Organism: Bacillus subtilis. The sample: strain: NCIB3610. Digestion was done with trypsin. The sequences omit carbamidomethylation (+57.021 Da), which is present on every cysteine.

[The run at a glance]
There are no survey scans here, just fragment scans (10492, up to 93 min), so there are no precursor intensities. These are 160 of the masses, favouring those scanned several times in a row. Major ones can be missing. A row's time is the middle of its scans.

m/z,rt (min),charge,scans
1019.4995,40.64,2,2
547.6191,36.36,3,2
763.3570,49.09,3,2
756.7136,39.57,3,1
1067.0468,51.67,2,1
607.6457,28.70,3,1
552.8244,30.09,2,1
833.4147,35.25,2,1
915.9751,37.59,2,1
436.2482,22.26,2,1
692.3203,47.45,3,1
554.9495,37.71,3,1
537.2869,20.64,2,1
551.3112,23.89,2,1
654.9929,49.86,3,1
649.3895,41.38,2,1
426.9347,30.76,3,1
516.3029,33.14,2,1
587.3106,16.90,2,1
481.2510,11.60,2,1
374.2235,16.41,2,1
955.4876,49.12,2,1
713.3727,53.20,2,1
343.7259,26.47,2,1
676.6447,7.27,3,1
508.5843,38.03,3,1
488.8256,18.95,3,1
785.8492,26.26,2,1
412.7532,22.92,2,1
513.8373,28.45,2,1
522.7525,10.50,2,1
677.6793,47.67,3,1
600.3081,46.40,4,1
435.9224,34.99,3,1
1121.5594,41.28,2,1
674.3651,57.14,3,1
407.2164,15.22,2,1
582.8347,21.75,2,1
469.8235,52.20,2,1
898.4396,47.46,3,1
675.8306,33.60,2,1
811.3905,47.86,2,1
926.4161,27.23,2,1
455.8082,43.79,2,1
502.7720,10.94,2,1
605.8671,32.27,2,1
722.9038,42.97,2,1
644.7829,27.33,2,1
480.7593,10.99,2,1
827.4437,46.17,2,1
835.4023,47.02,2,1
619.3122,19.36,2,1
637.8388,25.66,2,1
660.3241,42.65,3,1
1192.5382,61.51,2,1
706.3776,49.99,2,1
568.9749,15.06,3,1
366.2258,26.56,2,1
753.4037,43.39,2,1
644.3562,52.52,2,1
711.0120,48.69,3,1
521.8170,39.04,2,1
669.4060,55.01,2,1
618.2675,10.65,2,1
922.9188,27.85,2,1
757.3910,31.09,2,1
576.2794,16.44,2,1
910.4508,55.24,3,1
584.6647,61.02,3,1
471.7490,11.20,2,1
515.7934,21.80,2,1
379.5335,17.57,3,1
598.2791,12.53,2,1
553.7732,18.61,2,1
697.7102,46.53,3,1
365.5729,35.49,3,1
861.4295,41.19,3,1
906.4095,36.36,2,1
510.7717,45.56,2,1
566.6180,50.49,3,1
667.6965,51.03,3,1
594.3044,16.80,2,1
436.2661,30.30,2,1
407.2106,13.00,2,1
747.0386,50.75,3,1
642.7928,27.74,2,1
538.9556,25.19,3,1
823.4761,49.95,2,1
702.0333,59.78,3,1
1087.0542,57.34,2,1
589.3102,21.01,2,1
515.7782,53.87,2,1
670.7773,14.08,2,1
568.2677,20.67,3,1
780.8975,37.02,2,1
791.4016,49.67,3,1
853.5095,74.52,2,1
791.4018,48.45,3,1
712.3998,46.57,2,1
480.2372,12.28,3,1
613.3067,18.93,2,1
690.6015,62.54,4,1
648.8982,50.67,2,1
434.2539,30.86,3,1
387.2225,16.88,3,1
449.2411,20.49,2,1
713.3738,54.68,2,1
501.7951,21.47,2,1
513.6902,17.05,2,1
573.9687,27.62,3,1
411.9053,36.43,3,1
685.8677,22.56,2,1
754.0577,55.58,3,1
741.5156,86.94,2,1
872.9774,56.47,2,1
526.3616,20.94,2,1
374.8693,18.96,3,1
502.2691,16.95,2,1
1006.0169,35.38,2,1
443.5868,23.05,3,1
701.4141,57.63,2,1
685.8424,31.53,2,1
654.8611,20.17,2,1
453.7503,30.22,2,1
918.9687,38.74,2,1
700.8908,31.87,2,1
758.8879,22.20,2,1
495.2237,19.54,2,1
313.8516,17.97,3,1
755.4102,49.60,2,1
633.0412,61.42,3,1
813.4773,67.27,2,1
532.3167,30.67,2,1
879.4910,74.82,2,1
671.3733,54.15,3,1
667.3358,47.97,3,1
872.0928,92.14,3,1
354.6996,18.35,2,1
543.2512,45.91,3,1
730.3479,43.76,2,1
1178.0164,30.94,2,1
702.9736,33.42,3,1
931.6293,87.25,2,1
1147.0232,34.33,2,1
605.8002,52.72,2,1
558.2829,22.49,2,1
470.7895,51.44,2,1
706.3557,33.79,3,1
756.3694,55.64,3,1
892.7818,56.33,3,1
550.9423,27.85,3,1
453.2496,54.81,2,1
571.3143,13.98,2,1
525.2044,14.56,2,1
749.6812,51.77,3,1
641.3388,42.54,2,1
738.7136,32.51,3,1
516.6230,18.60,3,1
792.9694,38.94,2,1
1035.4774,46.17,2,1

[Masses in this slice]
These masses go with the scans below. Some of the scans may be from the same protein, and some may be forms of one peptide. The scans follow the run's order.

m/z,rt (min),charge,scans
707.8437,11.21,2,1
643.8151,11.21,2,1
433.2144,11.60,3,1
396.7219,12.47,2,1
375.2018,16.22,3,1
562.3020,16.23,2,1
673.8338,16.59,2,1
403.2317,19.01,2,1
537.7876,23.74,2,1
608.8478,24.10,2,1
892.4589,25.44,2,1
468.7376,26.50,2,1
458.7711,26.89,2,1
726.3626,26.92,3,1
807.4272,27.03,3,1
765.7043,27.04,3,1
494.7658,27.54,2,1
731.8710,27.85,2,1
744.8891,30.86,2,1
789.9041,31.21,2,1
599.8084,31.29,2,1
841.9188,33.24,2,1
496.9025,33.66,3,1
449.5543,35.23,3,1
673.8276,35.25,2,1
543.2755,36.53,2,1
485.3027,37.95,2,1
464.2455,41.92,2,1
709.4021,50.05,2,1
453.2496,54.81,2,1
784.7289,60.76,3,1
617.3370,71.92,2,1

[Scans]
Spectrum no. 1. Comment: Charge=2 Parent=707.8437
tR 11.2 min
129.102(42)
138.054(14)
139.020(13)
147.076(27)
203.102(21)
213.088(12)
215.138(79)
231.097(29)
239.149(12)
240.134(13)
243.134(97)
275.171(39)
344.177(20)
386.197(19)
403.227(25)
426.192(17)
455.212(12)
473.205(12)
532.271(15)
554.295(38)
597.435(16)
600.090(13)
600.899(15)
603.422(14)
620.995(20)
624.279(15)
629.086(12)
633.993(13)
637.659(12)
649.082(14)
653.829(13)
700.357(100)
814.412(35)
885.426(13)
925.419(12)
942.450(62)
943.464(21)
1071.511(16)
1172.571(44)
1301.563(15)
What each peak is: 700.357 y6; 243.134 b2; 215.138 a2; 942.450 y9; 1172.571 y11; 275.171 y2; 554.295 int(PAEQK); 814.412 y7; 231.097 int(ET); 147.076 y1; 403.227 y3; 203.102 int(ET-CO); 344.177 b3; 386.197 y3-NH3; 1071.511 y10; 532.271 y4; 885.426 y8; 455.212 b4-H2O; 213.088 int(ET-H2O)
Call: IETEGANPAEQKQ
Conf.: 0.99
Alternatives: none found
Source protein: Lipoamide acyltransferase component of branched-chain alpha-keto acid dehydrogenase complex (bfmBB, P37942)

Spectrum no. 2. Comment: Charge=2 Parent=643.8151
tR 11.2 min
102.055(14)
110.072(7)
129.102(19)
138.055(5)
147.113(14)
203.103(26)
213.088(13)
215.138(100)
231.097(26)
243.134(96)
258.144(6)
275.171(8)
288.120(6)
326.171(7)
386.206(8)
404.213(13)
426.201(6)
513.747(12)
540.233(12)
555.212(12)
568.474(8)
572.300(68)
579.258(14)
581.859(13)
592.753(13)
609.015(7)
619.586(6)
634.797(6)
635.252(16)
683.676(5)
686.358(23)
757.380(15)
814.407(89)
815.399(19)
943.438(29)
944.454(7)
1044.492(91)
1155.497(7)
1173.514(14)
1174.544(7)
Relative to scan 1, the neutral mass is about 128.06 Da lighter. The peaks in common include scan 1's b2. Moved by the same mass: that scan's y2 to 147.113 (y1 here), y3 to 275.171 (y2 here), y4 to 404.213 (y3 here), y6 to 572.300 (y5 here), y7 to 686.358 (y6 here).
What each peak is: 215.138 a2; 243.134 b2; 1044.492 y10; 814.407 y8; 572.300 y5; 943.438 y9; 231.097 int(ET); 203.103 int(ET-CO); 686.358 y6; 129.102 y1-H2O; 757.380 y7; 102.055 Imm-E; 147.113 y1; 213.088 int(ET-H2O); 404.213 y3; 513.747 y10-H2O++; 275.171 y2; 386.206 y3-H2O; 326.171 b3-H2O; 258.144 y2-NH3; 426.201 int(PAEQ); 288.120 int(TEG)
Call: IETEGANPAEQK
Conf.: 0.99
Alternatives: none found
Source protein: Lipoamide acyltransferase component of branched-chain alpha-keto acid dehydrogenase complex (bfmBB, P37942)

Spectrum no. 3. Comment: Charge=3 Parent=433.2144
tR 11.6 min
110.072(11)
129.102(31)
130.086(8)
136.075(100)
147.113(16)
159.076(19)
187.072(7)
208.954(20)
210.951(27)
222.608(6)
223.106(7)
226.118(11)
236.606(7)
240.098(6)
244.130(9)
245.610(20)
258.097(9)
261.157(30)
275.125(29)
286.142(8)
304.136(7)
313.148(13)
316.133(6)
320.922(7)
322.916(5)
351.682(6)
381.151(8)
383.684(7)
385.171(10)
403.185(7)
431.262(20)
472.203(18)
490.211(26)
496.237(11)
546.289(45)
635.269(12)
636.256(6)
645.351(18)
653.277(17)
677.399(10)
What each peak is: 136.075 Imm-Y; 546.289 y5; 129.102 y1-H2O; 261.157 y2; 275.125 b2; 490.211 b4; 431.262 y4; 245.610 b4++; 472.203 b4-H2O; 645.351 y6; 653.277 b5; 147.113 y1; 635.269 b5-H2O; 110.072 Imm-H; 385.171 b3-H2O; 244.130 y2-NH3; 286.142 int(DGL); 130.086 y1-NH3; 236.606 b4-H2O++; 403.185 b3; 636.256 b5-NH3
Call: HHQSYVDGLNK
Conf.: 0.99
Alternatives: none found
Source protein: Probable superoxide dismutase [Fe] (sodF, O35023)

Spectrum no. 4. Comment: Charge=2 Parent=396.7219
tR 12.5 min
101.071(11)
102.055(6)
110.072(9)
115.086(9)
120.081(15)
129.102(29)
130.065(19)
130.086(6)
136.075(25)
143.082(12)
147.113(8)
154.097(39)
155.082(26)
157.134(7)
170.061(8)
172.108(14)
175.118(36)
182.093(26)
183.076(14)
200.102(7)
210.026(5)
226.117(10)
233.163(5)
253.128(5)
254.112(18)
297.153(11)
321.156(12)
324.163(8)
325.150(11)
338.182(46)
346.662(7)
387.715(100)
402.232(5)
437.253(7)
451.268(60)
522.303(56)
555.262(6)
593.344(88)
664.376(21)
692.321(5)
What each peak is: 387.715 prec-H2O++; 593.344 y5; 451.268 y3; 522.303 y4; 338.182 y2; 175.118 y1; 182.093 b2-H2O; 136.075 Imm-Y; 664.376 y6; 254.112 b3-NH3; 172.108 a2; 183.076 b2-NH3; 321.156 y2-NH3; 143.082 int(AA); 325.150 b4-NH3; 101.071 a1; 115.086 int(AA-CO); 324.163 b4-H2O; 200.102 b2; 437.253 b5-H2O; 253.128 b3-H2O
Call: QAAALYR
Conf.: 0.99
Alternatives: none found
Source protein: Probable superoxide dismutase [Fe] (sodF, O35023)

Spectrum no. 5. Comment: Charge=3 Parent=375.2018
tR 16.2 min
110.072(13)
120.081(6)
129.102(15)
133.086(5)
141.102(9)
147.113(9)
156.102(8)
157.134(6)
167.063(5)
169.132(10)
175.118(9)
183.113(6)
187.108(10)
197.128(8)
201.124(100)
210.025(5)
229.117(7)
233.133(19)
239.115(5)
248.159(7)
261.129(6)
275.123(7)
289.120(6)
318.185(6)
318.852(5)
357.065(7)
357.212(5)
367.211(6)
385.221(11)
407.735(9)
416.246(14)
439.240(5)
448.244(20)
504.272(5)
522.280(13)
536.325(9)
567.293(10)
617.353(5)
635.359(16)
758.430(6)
What each peak is: 201.124 a2; 448.244 y7++; 233.133 int(IM[Oxidation]-CO); 635.359 y5; 129.102 y1-H2O; 416.246 y7-CH4SO++; 110.072 Imm-H; 522.280 y4; 385.221 y3; 147.113 y1; 248.159 y2; 229.117 b2; 275.123 int(HH); 367.211 y3-H2O; 261.129 int(IM[Oxidation]); 318.185 y5++; 439.240 y7-H2O++; 617.353 y5-H2O; 504.272 y4-H2O; 239.115 int(HT)
Call: DIM[Oxidation]ILHHTK
Conf.: 0.99
Alternatives: none found
Source protein: Probable superoxide dismutase [Fe] (sodF, O35023)

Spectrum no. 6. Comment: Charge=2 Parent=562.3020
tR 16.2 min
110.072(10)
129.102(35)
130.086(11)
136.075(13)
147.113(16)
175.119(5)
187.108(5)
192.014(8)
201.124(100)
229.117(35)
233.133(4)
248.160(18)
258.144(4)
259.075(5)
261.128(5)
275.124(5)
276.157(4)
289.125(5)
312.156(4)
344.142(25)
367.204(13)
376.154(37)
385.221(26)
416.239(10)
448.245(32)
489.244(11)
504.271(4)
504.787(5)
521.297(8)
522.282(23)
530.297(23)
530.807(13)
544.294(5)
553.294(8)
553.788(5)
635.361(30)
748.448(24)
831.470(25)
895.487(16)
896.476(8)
The same neutral mass as scan 5, at another charge and at about the same time. Recurring here: scan 5's b2, y1, y2, y3, y4, y5 and y7++.
What each peak is: 201.124 a2; 376.154 b3; 129.102 y1-H2O; 229.117 b2; 448.245 y7++; 635.361 y5; 385.221 y3; 748.448 y6; 522.282 y4; 248.160 y2; 895.487 y7; 147.113 y1; 367.204 y3-H2O; 130.086 y1-NH3; 489.244 b4; 110.072 Imm-H; 553.294 prec-H2O++; 553.788 prec-NH3++; 275.124 int(HH); 504.787 y8++; 261.128 int(IM[Oxidation]); 233.133 int(IM[Oxidation]-CO); 504.271 y4-H2O; 312.156 b3-CH4SO
Call: DIM[Oxidation]ILHHTK
Conf.: 0.99
Alternatives: none found
Source protein: Probable superoxide dismutase [Fe] (sodF, O35023)

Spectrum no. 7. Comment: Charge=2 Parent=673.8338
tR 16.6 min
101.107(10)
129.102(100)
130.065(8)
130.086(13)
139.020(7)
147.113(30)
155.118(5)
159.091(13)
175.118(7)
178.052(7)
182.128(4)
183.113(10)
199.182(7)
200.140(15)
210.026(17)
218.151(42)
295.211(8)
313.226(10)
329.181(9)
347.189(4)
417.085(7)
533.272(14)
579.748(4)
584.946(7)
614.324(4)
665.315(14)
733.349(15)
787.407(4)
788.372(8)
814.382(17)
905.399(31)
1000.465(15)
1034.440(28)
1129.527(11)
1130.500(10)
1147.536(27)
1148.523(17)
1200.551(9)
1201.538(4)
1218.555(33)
What each peak is: nothing assigned
Call: none found

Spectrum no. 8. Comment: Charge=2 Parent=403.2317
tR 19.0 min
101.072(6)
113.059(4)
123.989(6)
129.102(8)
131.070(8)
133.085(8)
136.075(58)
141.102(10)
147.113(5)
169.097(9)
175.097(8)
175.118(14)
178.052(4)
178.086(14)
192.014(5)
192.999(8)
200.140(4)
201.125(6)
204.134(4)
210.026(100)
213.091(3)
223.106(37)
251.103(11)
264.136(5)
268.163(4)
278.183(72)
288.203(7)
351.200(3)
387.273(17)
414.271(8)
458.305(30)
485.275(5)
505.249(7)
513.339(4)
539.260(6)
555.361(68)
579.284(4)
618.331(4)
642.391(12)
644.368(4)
What each peak is: 278.183 y5++; 555.361 y5; 136.075 Imm-Y; 223.106 a2; 458.305 y4; 387.273 y3; 175.118 y1; 642.391 y6; 251.103 b2; 141.102 int(PA-CO); 169.097 int(PA); 288.203 y2; 268.163 int(PAV)
Call: YSPAVLR
Conf.: 0.99
Alternatives: none found
Source protein: Lipoamide acyltransferase component of branched-chain alpha-keto acid dehydrogenase complex (bfmBB, P37942)

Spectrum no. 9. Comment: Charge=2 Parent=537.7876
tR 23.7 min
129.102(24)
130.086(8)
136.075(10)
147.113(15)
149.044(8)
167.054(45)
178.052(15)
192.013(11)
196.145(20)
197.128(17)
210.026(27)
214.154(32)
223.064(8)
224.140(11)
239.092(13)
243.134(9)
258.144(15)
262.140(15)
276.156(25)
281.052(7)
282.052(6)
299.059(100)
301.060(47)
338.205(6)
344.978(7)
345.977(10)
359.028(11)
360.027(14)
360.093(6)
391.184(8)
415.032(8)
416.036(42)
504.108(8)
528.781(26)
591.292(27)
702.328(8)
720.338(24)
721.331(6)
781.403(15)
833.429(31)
What each peak is: 214.154 a2; 833.429 y7; 591.292 y5; 528.781 prec-H2O++; 276.156 y2; 129.102 y1-H2O; 720.338 y6; 258.144 y2-H2O; 147.113 y1; 781.403 b7-H2O; 224.140 b2-H2O; 702.328 y6-H2O; 391.184 y3; 130.086 y1-NH3; 338.205 b3-NH3
Call: QILESIDEK
Conf.: 0.99
Alternatives: none found
Source protein: Lipoamide acyltransferase component of branched-chain alpha-keto acid dehydrogenase complex (bfmBB, P37942)

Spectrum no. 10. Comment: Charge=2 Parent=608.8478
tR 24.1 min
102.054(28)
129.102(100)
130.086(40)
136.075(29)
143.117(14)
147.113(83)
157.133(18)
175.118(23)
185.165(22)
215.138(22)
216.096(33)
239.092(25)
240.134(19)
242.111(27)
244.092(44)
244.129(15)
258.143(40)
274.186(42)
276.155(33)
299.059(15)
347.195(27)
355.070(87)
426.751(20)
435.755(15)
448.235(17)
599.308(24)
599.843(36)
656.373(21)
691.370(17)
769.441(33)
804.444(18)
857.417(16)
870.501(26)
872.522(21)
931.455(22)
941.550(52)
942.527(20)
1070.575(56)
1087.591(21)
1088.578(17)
What each peak is: 129.102 y1-H2O; 147.113 y1; 1070.575 b10; 941.550 b9; 130.086 y1-NH3; 258.143 y2-H2O; 599.843 prec-H2O++; 276.155 y2; 102.054 Imm-E; 347.195 y3; 870.501 b8; 656.373 b6; 426.751 b8-H2O++; 448.235 y4; 435.755 b8++
Call: SGRLEILTAEK
Conf.: 0.99
Alternatives: none found
Source protein: Probable superoxide dismutase [Fe] (sodF, O35023)

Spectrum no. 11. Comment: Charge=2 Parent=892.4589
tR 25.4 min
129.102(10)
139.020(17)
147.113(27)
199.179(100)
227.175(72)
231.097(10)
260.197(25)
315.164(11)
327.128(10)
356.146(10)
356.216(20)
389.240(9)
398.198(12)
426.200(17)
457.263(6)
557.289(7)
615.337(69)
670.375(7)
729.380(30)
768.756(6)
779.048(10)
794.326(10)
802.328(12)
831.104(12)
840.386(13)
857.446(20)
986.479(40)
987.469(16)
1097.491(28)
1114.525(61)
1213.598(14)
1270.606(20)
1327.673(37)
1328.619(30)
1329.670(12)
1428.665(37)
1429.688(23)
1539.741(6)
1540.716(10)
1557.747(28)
What each peak is: 199.179 a2; 227.175 b2; 615.337 y5; 1114.525 y9; 986.479 y8; 1327.673 y12; 729.380 y6; 1557.747 y14; 1097.491 y9-NH3; 147.113 y1; 260.197 y2; 857.446 y7; 356.216 b3; 1270.606 y11; 1213.598 y10; 315.164 int(TGGV); 1540.716 y14-NH3; 356.146 int(PEE); 231.097 int(ET); 129.102 y1-H2O; 389.240 y3; 670.375 b7; 457.263 b4; 1539.741 y14-H2O
Call: LIETGGVQEQNPEELK
Conf.: 0.99
Alternatives: none found
Source protein: Lipoamide acyltransferase component of branched-chain alpha-keto acid dehydrogenase complex (bfmBB, P37942)

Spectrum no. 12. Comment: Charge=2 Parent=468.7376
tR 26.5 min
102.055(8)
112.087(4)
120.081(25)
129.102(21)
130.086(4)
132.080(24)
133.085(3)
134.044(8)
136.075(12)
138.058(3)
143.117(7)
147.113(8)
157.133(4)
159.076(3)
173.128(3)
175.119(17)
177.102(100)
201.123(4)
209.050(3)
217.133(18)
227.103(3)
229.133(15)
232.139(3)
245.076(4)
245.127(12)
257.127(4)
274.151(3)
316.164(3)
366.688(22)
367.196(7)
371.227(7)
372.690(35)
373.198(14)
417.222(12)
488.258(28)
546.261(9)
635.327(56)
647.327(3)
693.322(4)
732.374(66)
What each peak is: nothing assigned
Call: none found

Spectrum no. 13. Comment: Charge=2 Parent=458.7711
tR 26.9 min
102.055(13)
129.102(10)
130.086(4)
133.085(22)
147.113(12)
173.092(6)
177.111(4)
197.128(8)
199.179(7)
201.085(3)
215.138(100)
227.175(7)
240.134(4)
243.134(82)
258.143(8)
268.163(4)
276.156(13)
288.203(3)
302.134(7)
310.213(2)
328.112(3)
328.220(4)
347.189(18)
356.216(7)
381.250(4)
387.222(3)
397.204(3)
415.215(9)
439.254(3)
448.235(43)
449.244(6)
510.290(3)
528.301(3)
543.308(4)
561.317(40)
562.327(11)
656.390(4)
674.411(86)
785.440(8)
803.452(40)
Relative to scan 10, this peptide measures about 300.15 Da lighter. Shared peaks include that scan's y1, y2, y3 and y4. Moved by the same mass: scan 10's b6 to 356.216 (b3 here).
What each peak is: 215.138 a2; 674.411 y6; 243.134 b2; 448.235 y4; 561.317 y5; 803.452 y7; 347.189 y3; 276.156 y2; 102.055 Imm-E; 147.113 y1; 129.102 y1-H2O; 415.215 int(LTAE); 785.440 y7-H2O; 258.143 y2-H2O; 302.134 int(TAE); 227.175 int(IL); 356.216 b3; 199.179 int(IL-CO); 173.092 int(TA); 656.390 y6-H2O; 328.220 a3; 130.086 y1-NH3; 543.308 y5-H2O; 201.085 int(AE)
Call: LEILTAEK
Conf.: 0.99
Alternatives: none found
Source protein: Probable superoxide dismutase [Fe] (sodF, O35023)

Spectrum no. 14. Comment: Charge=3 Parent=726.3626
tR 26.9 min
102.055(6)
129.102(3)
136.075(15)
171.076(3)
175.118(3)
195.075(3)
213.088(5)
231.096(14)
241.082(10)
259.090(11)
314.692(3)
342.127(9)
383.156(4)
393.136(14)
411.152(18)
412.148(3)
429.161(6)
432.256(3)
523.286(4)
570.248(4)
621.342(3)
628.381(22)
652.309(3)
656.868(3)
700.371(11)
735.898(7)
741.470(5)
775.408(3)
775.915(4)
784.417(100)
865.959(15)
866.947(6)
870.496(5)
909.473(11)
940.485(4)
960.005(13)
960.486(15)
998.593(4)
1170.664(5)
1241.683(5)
What each peak is: 784.417 y16++; 628.381 y6; 865.959 y17++; 136.075 Imm-Y; 231.096 a2; 960.005 y19++; 909.473 y18++; 259.090 b2; 700.371 y14++; 241.082 b2-H2O; 342.127 b3-H2O; 735.898 y15++; 429.161 b4-H2O; 102.055 a1; 1170.664 y11; 870.496 y8; 1241.683 y12; 741.470 y7; 998.593 y9; 775.915 y16-NH3++; 775.408 y16-H2O++; 175.118 y1; 621.342 y12++; 432.256 y4; 314.692 y6++; 656.868 y13++
Call: EETSYPASAAGDKEIPVTGVR
Conf.: 0.99
Alternatives: none found
Source protein: Lipoamide acyltransferase component of branched-chain alpha-keto acid dehydrogenase complex (bfmBB, P37942)

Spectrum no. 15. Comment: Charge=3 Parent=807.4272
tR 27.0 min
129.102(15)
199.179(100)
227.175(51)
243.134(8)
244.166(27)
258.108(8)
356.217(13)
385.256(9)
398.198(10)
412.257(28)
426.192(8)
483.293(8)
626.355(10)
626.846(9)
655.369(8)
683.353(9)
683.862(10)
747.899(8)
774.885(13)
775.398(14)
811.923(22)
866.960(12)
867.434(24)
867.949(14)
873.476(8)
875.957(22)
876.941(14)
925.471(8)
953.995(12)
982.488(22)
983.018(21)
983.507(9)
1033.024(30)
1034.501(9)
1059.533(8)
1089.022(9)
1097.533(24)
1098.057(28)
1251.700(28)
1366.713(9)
Compared with scan 11, the neutral mass is about 636.36 Da heavier. Recurring here: that scan's b2 and b3. Shifted by that mass: that scan's y5 to 1251.700 (y12 here).
What each peak is: 199.179 a2; 227.175 b2; 1033.024 y20++; 412.257 y4; 1251.700 y12; 244.166 y2; 1097.533 y21++; 867.434 y16-NH3++; 875.957 y16++; 811.923 y15++; 982.488 y19++; 129.102 y1-H2O; 356.217 b3; 953.995 y18++; 866.960 y16-H2O++; 626.355 y12++; 1089.022 y21-NH3++; 925.471 y17++; 243.134 int(IE); 655.369 y7; 483.293 y5; 258.108 int(QE)
Call: LIETGGVQEQNPEELKTAAPAPK
Conf.: 0.99
Alternatives: none found
Source protein: Lipoamide acyltransferase component of branched-chain alpha-keto acid dehydrogenase complex (bfmBB, P37942)

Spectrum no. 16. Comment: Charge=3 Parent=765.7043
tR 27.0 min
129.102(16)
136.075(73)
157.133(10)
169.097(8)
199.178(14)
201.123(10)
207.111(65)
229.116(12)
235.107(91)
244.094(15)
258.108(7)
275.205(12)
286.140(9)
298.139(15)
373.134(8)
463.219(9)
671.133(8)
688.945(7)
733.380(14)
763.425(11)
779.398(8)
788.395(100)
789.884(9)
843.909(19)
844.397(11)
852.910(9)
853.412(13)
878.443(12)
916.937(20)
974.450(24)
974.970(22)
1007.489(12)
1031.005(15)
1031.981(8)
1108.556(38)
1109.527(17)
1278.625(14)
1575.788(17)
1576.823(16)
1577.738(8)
What each peak is: 788.395 y15++; 235.107 b2; 136.075 Imm-Y; 207.111 a2; 1108.556 y10; 974.450 y19++; 916.937 y18++; 843.909 y16-H2O++; 1575.788 y15; 129.102 y1-H2O; 298.139 int(AEP); 1031.005 y20++; 1278.625 y12; 853.412 y16++ isotope; 229.116 int(LD); 275.205 y2; 1007.489 y9; 878.443 y8; 763.425 y7; 844.397 y16-NH3++; 201.123 int(TV); 286.140 int(LDG); 852.910 y16++; 463.219 b4; 169.097 int(PA); 779.398 y15-H2O++; 373.134 int(DGAE); 258.108 int(GAE)
Call: YALDGAEPAEGITEDSSNTVKK
Conf.: 0.90
Alternatives: none found
Source protein: Phosphate-binding protein PstS (pstS, P46338)

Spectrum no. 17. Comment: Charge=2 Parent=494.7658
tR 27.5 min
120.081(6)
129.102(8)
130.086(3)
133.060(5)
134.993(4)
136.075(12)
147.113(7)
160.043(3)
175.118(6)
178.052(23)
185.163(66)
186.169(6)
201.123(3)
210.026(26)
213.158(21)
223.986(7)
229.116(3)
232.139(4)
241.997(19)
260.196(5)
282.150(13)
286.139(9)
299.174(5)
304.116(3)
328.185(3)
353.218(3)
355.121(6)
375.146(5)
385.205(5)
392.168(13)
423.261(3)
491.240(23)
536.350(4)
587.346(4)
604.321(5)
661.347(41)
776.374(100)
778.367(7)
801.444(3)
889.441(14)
What each peak is: 776.374 y7; 185.163 a2; 661.347 y6; 491.240 y4; 213.158 b2; 889.441 y8; 392.168 y3; 286.139 int(LDG); 175.118 y1; 385.205 b4; 375.146 y3-NH3; 604.321 y5; 232.139 y2; 328.185 b3; 229.116 int(LD); 201.123 int(LD-CO)
Call: VLDGLVCGR
Conf.: 0.99
Alternatives: none found
Source protein: Lipoamide acyltransferase component of branched-chain alpha-keto acid dehydrogenase complex (bfmBB, P37942)

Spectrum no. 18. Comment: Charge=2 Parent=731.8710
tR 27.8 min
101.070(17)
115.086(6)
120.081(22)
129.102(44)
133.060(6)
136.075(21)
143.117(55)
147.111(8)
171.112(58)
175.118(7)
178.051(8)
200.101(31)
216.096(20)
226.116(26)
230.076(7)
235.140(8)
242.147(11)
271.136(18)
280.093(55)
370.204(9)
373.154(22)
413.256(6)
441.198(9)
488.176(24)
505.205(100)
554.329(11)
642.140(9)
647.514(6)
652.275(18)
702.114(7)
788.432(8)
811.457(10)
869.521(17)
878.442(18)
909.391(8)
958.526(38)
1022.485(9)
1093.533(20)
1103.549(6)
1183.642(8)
What each peak is: 505.205 y4; 171.112 b2; 143.117 a2; 280.093 y2; 958.526 b9; 200.101 int(AQ); 226.116 int(PQ); 488.176 y4-NH3; 120.081 Imm-F; 373.154 int(PQM[Oxidation]); 1093.533 y9; 216.096 y2-CH4SO; 271.136 int(AQA); 652.275 y5; 101.070 Imm-Q; 554.329 b6; 242.147 b3; 811.457 b8; 1022.485 y8; 370.204 b4; 1183.642 b11; 909.391 y7; 133.060 y1
Call: AVAQALKEFPQM[Oxidation]N
Conf.: 0.99
Alternatives: none found
Source protein: Lipoamide acyltransferase component of branched-chain alpha-keto acid dehydrogenase complex (bfmBB, P37942)

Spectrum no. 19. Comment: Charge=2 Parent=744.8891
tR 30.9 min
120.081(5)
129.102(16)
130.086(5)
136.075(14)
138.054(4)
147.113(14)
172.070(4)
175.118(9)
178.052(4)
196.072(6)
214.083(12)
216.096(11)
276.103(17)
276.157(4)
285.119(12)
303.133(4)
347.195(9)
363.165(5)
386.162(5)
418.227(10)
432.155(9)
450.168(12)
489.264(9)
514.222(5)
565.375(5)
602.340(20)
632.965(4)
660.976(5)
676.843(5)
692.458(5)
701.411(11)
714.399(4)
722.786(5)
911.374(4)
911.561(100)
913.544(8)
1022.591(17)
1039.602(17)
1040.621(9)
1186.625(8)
What each peak is: 911.561 y9; 602.340 y6; 1039.602 y10; 1022.591 y10-NH3; 276.103 int(M[Oxidation]Q); 129.102 y1-H2O; 147.113 y1; 285.119 b4-H2O; 214.083 b3-H2O; 450.168 b5; 701.411 y7; 418.227 y4; 489.264 y5; 432.155 b5-H2O; 347.195 y3; 130.086 y1-NH3; 565.375 int(PLVLAA); 276.157 y2; 303.133 b4
Call: GSSAM[Oxidation]QPLVLAAAEK
Conf.: 0.99
Alternatives: none found
Source protein: Phosphate-binding protein PstS (pstS, P46338)

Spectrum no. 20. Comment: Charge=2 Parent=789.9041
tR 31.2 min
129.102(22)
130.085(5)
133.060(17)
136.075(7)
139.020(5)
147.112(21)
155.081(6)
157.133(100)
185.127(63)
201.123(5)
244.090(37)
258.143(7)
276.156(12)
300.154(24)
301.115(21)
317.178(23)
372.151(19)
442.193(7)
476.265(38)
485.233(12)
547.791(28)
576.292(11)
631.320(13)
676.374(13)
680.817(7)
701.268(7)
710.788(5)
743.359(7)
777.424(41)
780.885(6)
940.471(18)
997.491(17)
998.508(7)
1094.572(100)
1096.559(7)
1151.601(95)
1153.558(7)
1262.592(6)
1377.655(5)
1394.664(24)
What each peak is: 157.133 a2; 1094.572 y10; 1151.601 y11; 185.127 b2; 777.424 y7; 476.265 y4; 244.090 int(DQ); 547.791 y10++; 300.154 b3; 1394.664 y13; 129.102 y1-H2O; 301.115 int(DQG); 147.112 y1; 676.374 y6; 631.320 y12-H2O++; 485.233 b5; 276.156 y2; 576.292 y11++; 258.143 y2-H2O; 136.075 Imm-Y; 780.885 prec-H2O++; 155.081 int(GP); 1377.655 y13-NH3; 201.123 int(SI); 130.085 y1-NH3
Call: AIDQGPGYTSISLEK
Conf.: 0.99
Alternatives: none found
Source protein: Iron(3+)-hydroxamate-binding protein FhuD (fhuD, P37580)

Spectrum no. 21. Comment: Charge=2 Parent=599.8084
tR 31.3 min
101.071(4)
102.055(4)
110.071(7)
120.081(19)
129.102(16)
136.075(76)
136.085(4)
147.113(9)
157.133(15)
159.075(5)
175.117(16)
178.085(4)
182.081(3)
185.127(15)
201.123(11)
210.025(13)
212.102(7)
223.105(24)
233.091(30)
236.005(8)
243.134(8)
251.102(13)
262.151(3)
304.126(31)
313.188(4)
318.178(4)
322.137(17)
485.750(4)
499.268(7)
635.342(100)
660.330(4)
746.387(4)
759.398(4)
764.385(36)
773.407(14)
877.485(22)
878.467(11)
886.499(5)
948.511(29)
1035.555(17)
What each peak is: 635.342 y5; 136.075 Imm-Y; 764.385 y6; 304.126 b3-H2O; 233.091 b2-H2O; 948.511 y8; 223.105 a2; 877.485 y7; 1035.555 y9; 322.137 b3; 175.117 y1; 185.127 int(AL); 157.133 int(AL-CO); 251.102 b2; 201.123 int(IS); 243.134 int(LE); 159.075 int(SA); 318.178 y5++; 746.387 y6-H2O; 102.055 Imm-E; 262.151 y2
Call: YSALEPYISR
Conf.: 0.99
Alternatives: none found
Source protein: Probable superoxide dismutase [Fe] (sodF, O35023)

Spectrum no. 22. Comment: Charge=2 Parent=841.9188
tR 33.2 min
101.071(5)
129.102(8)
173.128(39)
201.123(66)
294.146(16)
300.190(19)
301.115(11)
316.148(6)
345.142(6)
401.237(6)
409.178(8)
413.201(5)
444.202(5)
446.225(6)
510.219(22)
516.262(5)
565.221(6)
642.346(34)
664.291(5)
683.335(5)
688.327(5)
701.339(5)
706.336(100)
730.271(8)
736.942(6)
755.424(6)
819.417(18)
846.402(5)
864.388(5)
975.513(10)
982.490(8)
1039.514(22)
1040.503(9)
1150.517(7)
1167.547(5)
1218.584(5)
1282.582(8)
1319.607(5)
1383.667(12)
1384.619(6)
What each peak is: 706.336 y6; 201.123 b2; 173.128 a2; 642.346 y6-CH4SO; 510.219 y4; 1039.514 y9; 300.190 b3; 819.417 y7; 294.146 y2; 1383.667 y12; 301.115 int(DQG); 975.513 y9-CH4SO; 1282.582 y11; 409.178 y3; 982.490 y8; 129.102 y1-H2O; 1150.517 y10-NH3; 401.237 b4; 755.424 y7-CH4SO; 316.148 int(VTD); 846.402 b8-H2O; 688.327 y6-H2O; 1167.547 y10; 413.201 int(PVTD); 701.339 b7; 864.388 b8; 101.071 Imm-Q; 444.202 int(VTDQ); 516.262 b5; 683.335 b7-H2O
Call: SIVTDQGYIPVTDM[Oxidation]K
Conf.: 0.99
Alternatives: none found
Source protein: Phosphate-binding protein PstS (pstS, P46338)

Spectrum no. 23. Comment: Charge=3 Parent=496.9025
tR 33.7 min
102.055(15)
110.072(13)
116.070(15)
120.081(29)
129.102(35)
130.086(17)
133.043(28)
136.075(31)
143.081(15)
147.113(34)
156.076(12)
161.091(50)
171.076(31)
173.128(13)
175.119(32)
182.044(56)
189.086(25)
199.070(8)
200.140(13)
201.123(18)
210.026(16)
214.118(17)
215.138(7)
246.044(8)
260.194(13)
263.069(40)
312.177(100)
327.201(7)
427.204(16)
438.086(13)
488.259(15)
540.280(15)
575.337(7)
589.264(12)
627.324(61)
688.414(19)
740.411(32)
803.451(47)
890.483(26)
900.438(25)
What each peak is: 312.177 y2; 627.324 y5; 263.069 b2; 740.411 y6; 175.119 y1; 133.043 Imm-C(cam); 900.438 y7; 427.204 y3; 110.072 Imm-H; 589.264 b5; 199.070 b2-CH4SO; 327.201 int(VNL)
Call: DM[Oxidation]VNLCLSLDHR
Conf.: 0.99
Alternatives: none found
Source protein: Lipoamide acyltransferase component of branched-chain alpha-keto acid dehydrogenase complex (bfmBB, P37942)

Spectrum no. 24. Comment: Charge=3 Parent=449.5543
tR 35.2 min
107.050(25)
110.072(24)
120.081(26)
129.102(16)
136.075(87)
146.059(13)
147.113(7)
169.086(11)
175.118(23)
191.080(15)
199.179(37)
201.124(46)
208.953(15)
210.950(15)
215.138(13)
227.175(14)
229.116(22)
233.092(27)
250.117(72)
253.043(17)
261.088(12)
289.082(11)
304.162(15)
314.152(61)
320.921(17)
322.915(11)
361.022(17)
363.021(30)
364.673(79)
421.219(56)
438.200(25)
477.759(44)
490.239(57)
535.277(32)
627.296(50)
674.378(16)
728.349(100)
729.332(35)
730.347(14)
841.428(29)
What each peak is: 728.349 y5; 136.075 Imm-Y; 364.673 y5++; 250.117 a2; 314.152 y4++; 490.239 y3; 421.219 y6++; 627.296 y4; 201.124 int(DL-CO); 477.759 y7++; 199.179 int(LI-CO); 535.277 y8++; 841.428 y6; 110.072 Imm-H; 175.118 y1; 229.116 int(DL); 304.162 y2; 227.175 int(LI); 215.138 int(IT); 261.088 b2-NH3
Call: NYDLITHWER
Conf.: 0.99
Alternatives: none found
Source protein: Probable superoxide dismutase [Fe] (sodF, O35023)

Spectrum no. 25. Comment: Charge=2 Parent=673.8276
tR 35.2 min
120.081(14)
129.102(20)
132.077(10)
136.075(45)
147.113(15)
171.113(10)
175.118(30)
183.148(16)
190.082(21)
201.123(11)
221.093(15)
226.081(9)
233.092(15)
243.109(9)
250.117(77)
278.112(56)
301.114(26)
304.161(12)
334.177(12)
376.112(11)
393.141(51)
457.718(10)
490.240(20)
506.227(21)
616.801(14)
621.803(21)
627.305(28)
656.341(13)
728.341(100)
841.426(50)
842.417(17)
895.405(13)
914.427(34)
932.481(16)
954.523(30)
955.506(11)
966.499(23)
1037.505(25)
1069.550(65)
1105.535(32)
The same neutral mass as scan 24, in a different charge state and at about the same time. Recurring here: that scan's y1, y2, y3, y4, y5 and y6.
What each peak is: 728.341 y5; 250.117 a2; 1069.550 y8; 278.112 b2; 393.141 b3; 841.426 y6; 136.075 Imm-Y; 954.523 y7; 175.118 y1; 627.305 y4; 506.227 b4; 490.240 y3; 616.801 y9++; 304.161 y2; 376.112 b3-NH3
Call: NYDLITHWER
Conf.: 0.99
Alternatives: none found
Source protein: Probable superoxide dismutase [Fe] (sodF, O35023)

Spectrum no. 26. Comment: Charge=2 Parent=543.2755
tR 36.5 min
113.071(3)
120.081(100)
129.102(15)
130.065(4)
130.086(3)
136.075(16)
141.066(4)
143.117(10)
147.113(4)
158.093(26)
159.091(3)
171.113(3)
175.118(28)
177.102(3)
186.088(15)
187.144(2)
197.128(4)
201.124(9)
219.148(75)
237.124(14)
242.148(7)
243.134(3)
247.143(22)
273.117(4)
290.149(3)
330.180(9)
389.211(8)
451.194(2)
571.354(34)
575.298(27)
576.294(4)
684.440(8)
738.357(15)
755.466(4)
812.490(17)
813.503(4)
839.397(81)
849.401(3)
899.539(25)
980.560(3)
What each peak is: 120.081 Imm-F; 839.397 y6; 219.148 a2; 175.118 y1; 575.298 y4; 158.093 y1-NH3; 247.143 b2; 136.075 Imm-Y; 738.357 y5; 330.180 b3-H2O; 201.124 int(VT); 389.211 y3; 273.117 y2-NH3; 290.149 y2; 159.091 Imm-W; 451.194 int(TYW)
Call: FVTYWVDR
Conf.: 0.99
Alternatives: none found
Source protein: Coproporphyrin III ferrochelatase (cpfC, P32396)

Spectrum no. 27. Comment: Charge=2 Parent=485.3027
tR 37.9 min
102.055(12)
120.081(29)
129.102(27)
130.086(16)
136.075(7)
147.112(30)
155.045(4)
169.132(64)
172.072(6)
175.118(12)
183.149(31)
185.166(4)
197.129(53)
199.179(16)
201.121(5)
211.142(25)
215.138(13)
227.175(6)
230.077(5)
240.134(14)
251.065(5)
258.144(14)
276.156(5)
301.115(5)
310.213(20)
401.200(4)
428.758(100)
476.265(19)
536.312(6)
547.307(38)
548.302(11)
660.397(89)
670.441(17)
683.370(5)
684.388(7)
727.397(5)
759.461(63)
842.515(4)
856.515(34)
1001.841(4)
What each peak is: 428.758 y8++; 660.397 y6; 169.132 int(PV-CO); 759.461 y7; 197.129 int(PV); 547.307 y5; 856.515 y8; 183.149 a2; 147.112 y1; 129.102 y1-H2O; 211.142 b2; 310.213 b3; 476.265 y4; 130.086 y1-NH3; 258.144 y2-H2O; 102.055 Imm-E; 276.156 y2; 401.200 int(ASLE)
Call: LPVIASLEK
Conf.: 0.99
Alternatives: none found
Source protein: ATP-dependent Clp protease ATP-binding subunit ClpX (clpX, P50866)

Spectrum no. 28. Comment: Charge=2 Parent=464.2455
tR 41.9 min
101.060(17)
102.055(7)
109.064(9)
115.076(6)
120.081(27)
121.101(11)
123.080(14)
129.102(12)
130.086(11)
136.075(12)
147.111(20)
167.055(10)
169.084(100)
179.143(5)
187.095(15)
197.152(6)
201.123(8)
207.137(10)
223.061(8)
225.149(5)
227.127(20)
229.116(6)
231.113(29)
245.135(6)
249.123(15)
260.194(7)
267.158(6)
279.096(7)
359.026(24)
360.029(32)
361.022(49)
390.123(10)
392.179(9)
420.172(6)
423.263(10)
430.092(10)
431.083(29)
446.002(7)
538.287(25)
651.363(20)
What each peak is: 120.081 Imm-F; 538.287 y4; 651.363 y5; 147.111 y1; 249.123 a2; 129.102 y1-H2O; 136.075 Imm-Y; 130.086 y1-NH3; 423.263 y3; 392.179 int(LDY); 260.194 y2; 102.055 a1
Call: EFLDYLK
Conf.: 0.99
Alternatives: none found
Source protein: Phosphate-binding protein PstS (pstS, P46338)

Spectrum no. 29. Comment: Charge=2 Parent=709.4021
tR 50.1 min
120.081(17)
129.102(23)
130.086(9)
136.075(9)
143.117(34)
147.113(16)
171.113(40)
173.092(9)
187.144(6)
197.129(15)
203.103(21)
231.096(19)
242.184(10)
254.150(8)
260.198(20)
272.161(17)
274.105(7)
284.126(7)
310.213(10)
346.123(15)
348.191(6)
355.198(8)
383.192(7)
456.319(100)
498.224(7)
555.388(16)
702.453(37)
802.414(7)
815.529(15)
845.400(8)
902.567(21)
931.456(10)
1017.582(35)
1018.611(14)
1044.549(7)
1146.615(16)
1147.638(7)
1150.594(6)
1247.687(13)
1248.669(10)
What each peak is: 456.319 y4; 171.113 b2; 702.453 y6; 1017.582 y9; 143.117 a2; 129.102 y1-H2O; 902.567 y8; 203.103 int(TE-CO); 260.198 y2; 231.096 int(TE); 272.161 b3; 120.081 Imm-F; 147.113 y1; 555.388 y5; 197.129 int(VP); 815.529 y7; 346.123 int(TED); 1247.687 y11; 310.213 int(PVI); 173.092 int(AT); 130.086 y1-NH3; 254.150 b3-H2O; 845.400 b8-H2O; 498.224 b5-H2O; 383.192 b4-H2O; 348.191 int(SLF)
Call: VATEDSLFVPVIK
Conf.: 0.99
Alternatives: none found
Source protein: Lipoamide acyltransferase component of branched-chain alpha-keto acid dehydrogenase complex (bfmBB, P37942)

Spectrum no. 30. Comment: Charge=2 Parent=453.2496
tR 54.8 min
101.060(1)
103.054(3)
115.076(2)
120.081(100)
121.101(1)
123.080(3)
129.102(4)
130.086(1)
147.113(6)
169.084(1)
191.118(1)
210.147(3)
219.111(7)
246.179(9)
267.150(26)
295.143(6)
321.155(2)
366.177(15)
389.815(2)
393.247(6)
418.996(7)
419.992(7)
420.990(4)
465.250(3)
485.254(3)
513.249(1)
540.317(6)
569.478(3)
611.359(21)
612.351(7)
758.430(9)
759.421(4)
What each peak is: 120.081 Imm-F; 267.150 a2; 611.359 y5; 366.177 b3; 246.179 y2; 758.430 y6; 219.111 int(FA); 393.247 y3; 147.113 y1; 540.317 y4; 295.143 b2; 129.102 y1-H2O; 485.254 a4; 465.250 int(AFFV); 130.086 y1-NH3; 513.249 b4; 191.118 int(FA-CO)
Call: FFAFFVK
Conf.: 0.99
Alternatives: none found
Source protein: Lipoamide acyltransferase component of branched-chain alpha-keto acid dehydrogenase complex (bfmBB, P37942)

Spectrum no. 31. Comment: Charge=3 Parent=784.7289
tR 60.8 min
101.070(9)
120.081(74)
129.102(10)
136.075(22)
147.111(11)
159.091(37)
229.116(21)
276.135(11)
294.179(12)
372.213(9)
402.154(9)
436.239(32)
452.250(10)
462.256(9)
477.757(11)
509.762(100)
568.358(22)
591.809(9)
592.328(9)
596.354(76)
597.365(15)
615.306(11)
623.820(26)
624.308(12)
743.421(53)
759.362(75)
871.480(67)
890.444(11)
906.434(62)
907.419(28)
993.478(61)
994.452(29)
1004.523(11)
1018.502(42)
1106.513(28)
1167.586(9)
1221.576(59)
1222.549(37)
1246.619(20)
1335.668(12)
What each peak is: 509.762 b9++; 596.354 b6; 759.362 y7; 120.081 Imm-F; 871.480 b8; 906.434 y8; 993.478 y9; 1221.576 y11; 743.421 b7; 1018.502 b9; 436.239 b8++; 623.820 b11++; 568.358 a6; 136.075 Imm-Y; 229.116 int(ID); 1246.619 b11; 294.179 y2; 147.111 y1; 276.135 int(FQ); 615.306 y5; 129.102 y1-H2O; 452.250 y4; 372.213 b7++; 101.070 Imm-Q
Call: RPTGALFQM[Oxidation]IDLSFGSYSAFK
Conf.: 0.99
Alternatives: none found
Source protein: Probable superoxide dismutase [Fe] (sodF, O35023)

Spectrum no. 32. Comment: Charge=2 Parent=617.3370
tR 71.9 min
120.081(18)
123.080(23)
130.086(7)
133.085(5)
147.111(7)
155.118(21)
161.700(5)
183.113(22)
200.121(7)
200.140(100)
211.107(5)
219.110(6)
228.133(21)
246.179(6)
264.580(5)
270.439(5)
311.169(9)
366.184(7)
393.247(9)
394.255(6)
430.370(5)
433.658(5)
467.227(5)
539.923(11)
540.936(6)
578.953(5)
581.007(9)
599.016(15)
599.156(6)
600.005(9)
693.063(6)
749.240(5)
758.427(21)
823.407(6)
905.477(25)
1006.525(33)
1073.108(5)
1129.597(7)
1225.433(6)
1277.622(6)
Against scan 30, the neutral mass is about 328.17 Da heavier. The peaks in common include that scan's y1, y2, y3 and y6.
What each peak is: 200.140 a2; 1006.525 y8; 905.477 y7; 228.133 b2; 758.427 y6; 120.081 Imm-F; 311.169 b3-H2O; 393.247 y3; 147.111 y1; 130.086 y1-NH3; 246.179 y2; 219.110 int(FA); 823.407 b7-H2O; 211.107 b2-NH3; 467.227 int(TFFA)
Call: NLTFFAFFVK
Conf.: 0.99
Alternatives: none found
Source protein: Lipoamide acyltransferase component of branched-chain alpha-keto acid dehydrogenase complex (bfmBB, P37942)

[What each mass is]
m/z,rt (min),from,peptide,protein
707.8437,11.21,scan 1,IETEGANPAEQKQ,bfmBB
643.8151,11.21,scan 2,IETEGANPAEQK,bfmBB
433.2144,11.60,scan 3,HHQSYVDGLNK,sodF
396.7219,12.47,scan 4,QAAALYR,sodF
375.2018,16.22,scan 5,DIM[Oxidation]ILHHTK,sodF
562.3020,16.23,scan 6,DIM[Oxidation]ILHHTK,sodF
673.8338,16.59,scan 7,unlabelled,-
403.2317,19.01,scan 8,YSPAVLR,bfmBB
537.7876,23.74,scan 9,QILESIDEK,bfmBB
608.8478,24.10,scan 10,SGRLEILTAEK,sodF
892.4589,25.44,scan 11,LIETGGVQEQNPEELK,bfmBB
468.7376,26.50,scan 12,unlabelled,-
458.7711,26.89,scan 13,LEILTAEK,sodF
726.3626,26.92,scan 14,EETSYPASAAGDKEIPVTGVR,bfmBB
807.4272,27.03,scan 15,LIETGGVQEQNPEELKTAAPAPK,bfmBB
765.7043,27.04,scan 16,YALDGAEPAEGITEDSSNTVKK,pstS
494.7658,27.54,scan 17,VLDGLVCGR,bfmBB
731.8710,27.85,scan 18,AVAQALKEFPQM[Oxidation]N,bfmBB
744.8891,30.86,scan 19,GSSAM[Oxidation]QPLVLAAAEK,pstS
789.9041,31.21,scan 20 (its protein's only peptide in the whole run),AIDQGPGYTSISLEK,fhuD (rests on one peptide)
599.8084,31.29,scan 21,YSALEPYISR,sodF
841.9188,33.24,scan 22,SIVTDQGYIPVTDM[Oxidation]K,pstS
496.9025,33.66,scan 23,DM[Oxidation]VNLCLSLDHR,bfmBB
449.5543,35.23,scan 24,NYDLITHWER,sodF
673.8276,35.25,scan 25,NYDLITHWER,sodF
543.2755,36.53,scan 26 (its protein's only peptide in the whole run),FVTYWVDR,cpfC (rests on one peptide)
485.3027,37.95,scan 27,LPVIASLEK,clpX
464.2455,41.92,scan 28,EFLDYLK,pstS
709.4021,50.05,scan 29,VATEDSLFVPVIK,bfmBB
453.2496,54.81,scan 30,FFAFFVK,bfmBB
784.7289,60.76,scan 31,RPTGALFQM[Oxidation]IDLSFGSYSAFK,sodF
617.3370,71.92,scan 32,NLTFFAFFVK,bfmBB

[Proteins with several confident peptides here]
- Scans 1, 2, 8, 9, 11, 14, 15, 17, 18, 23, 29, 30 and 32: 13 peptides of Lipoamide acyltransferase component of branched-chain alpha-keto acid dehydrogenase complex (bfmBB, P37942). These scans cover residues 77-89, 117-123, 152-174, 183-203, 249-271, 291-303, 385-405 and 412-420 of its 424 residues.
- Scans 3, 4, 5, 6, 10, 13, 21, 24, 25 and 31: 8 peptides of Probable superoxide dismutase [Fe] (sodF, O35023). These scans cover residues 54-60, 89-118, 131-140, 166-186 and 210-220 of its 281 residues.
- Scans 16, 19, 22 and 28: 4 peptides of Phosphate-binding protein PstS (pstS, P46338). These scans cover residues 50-64, 180-201, 263-269 and 276-290 of its 300 residues.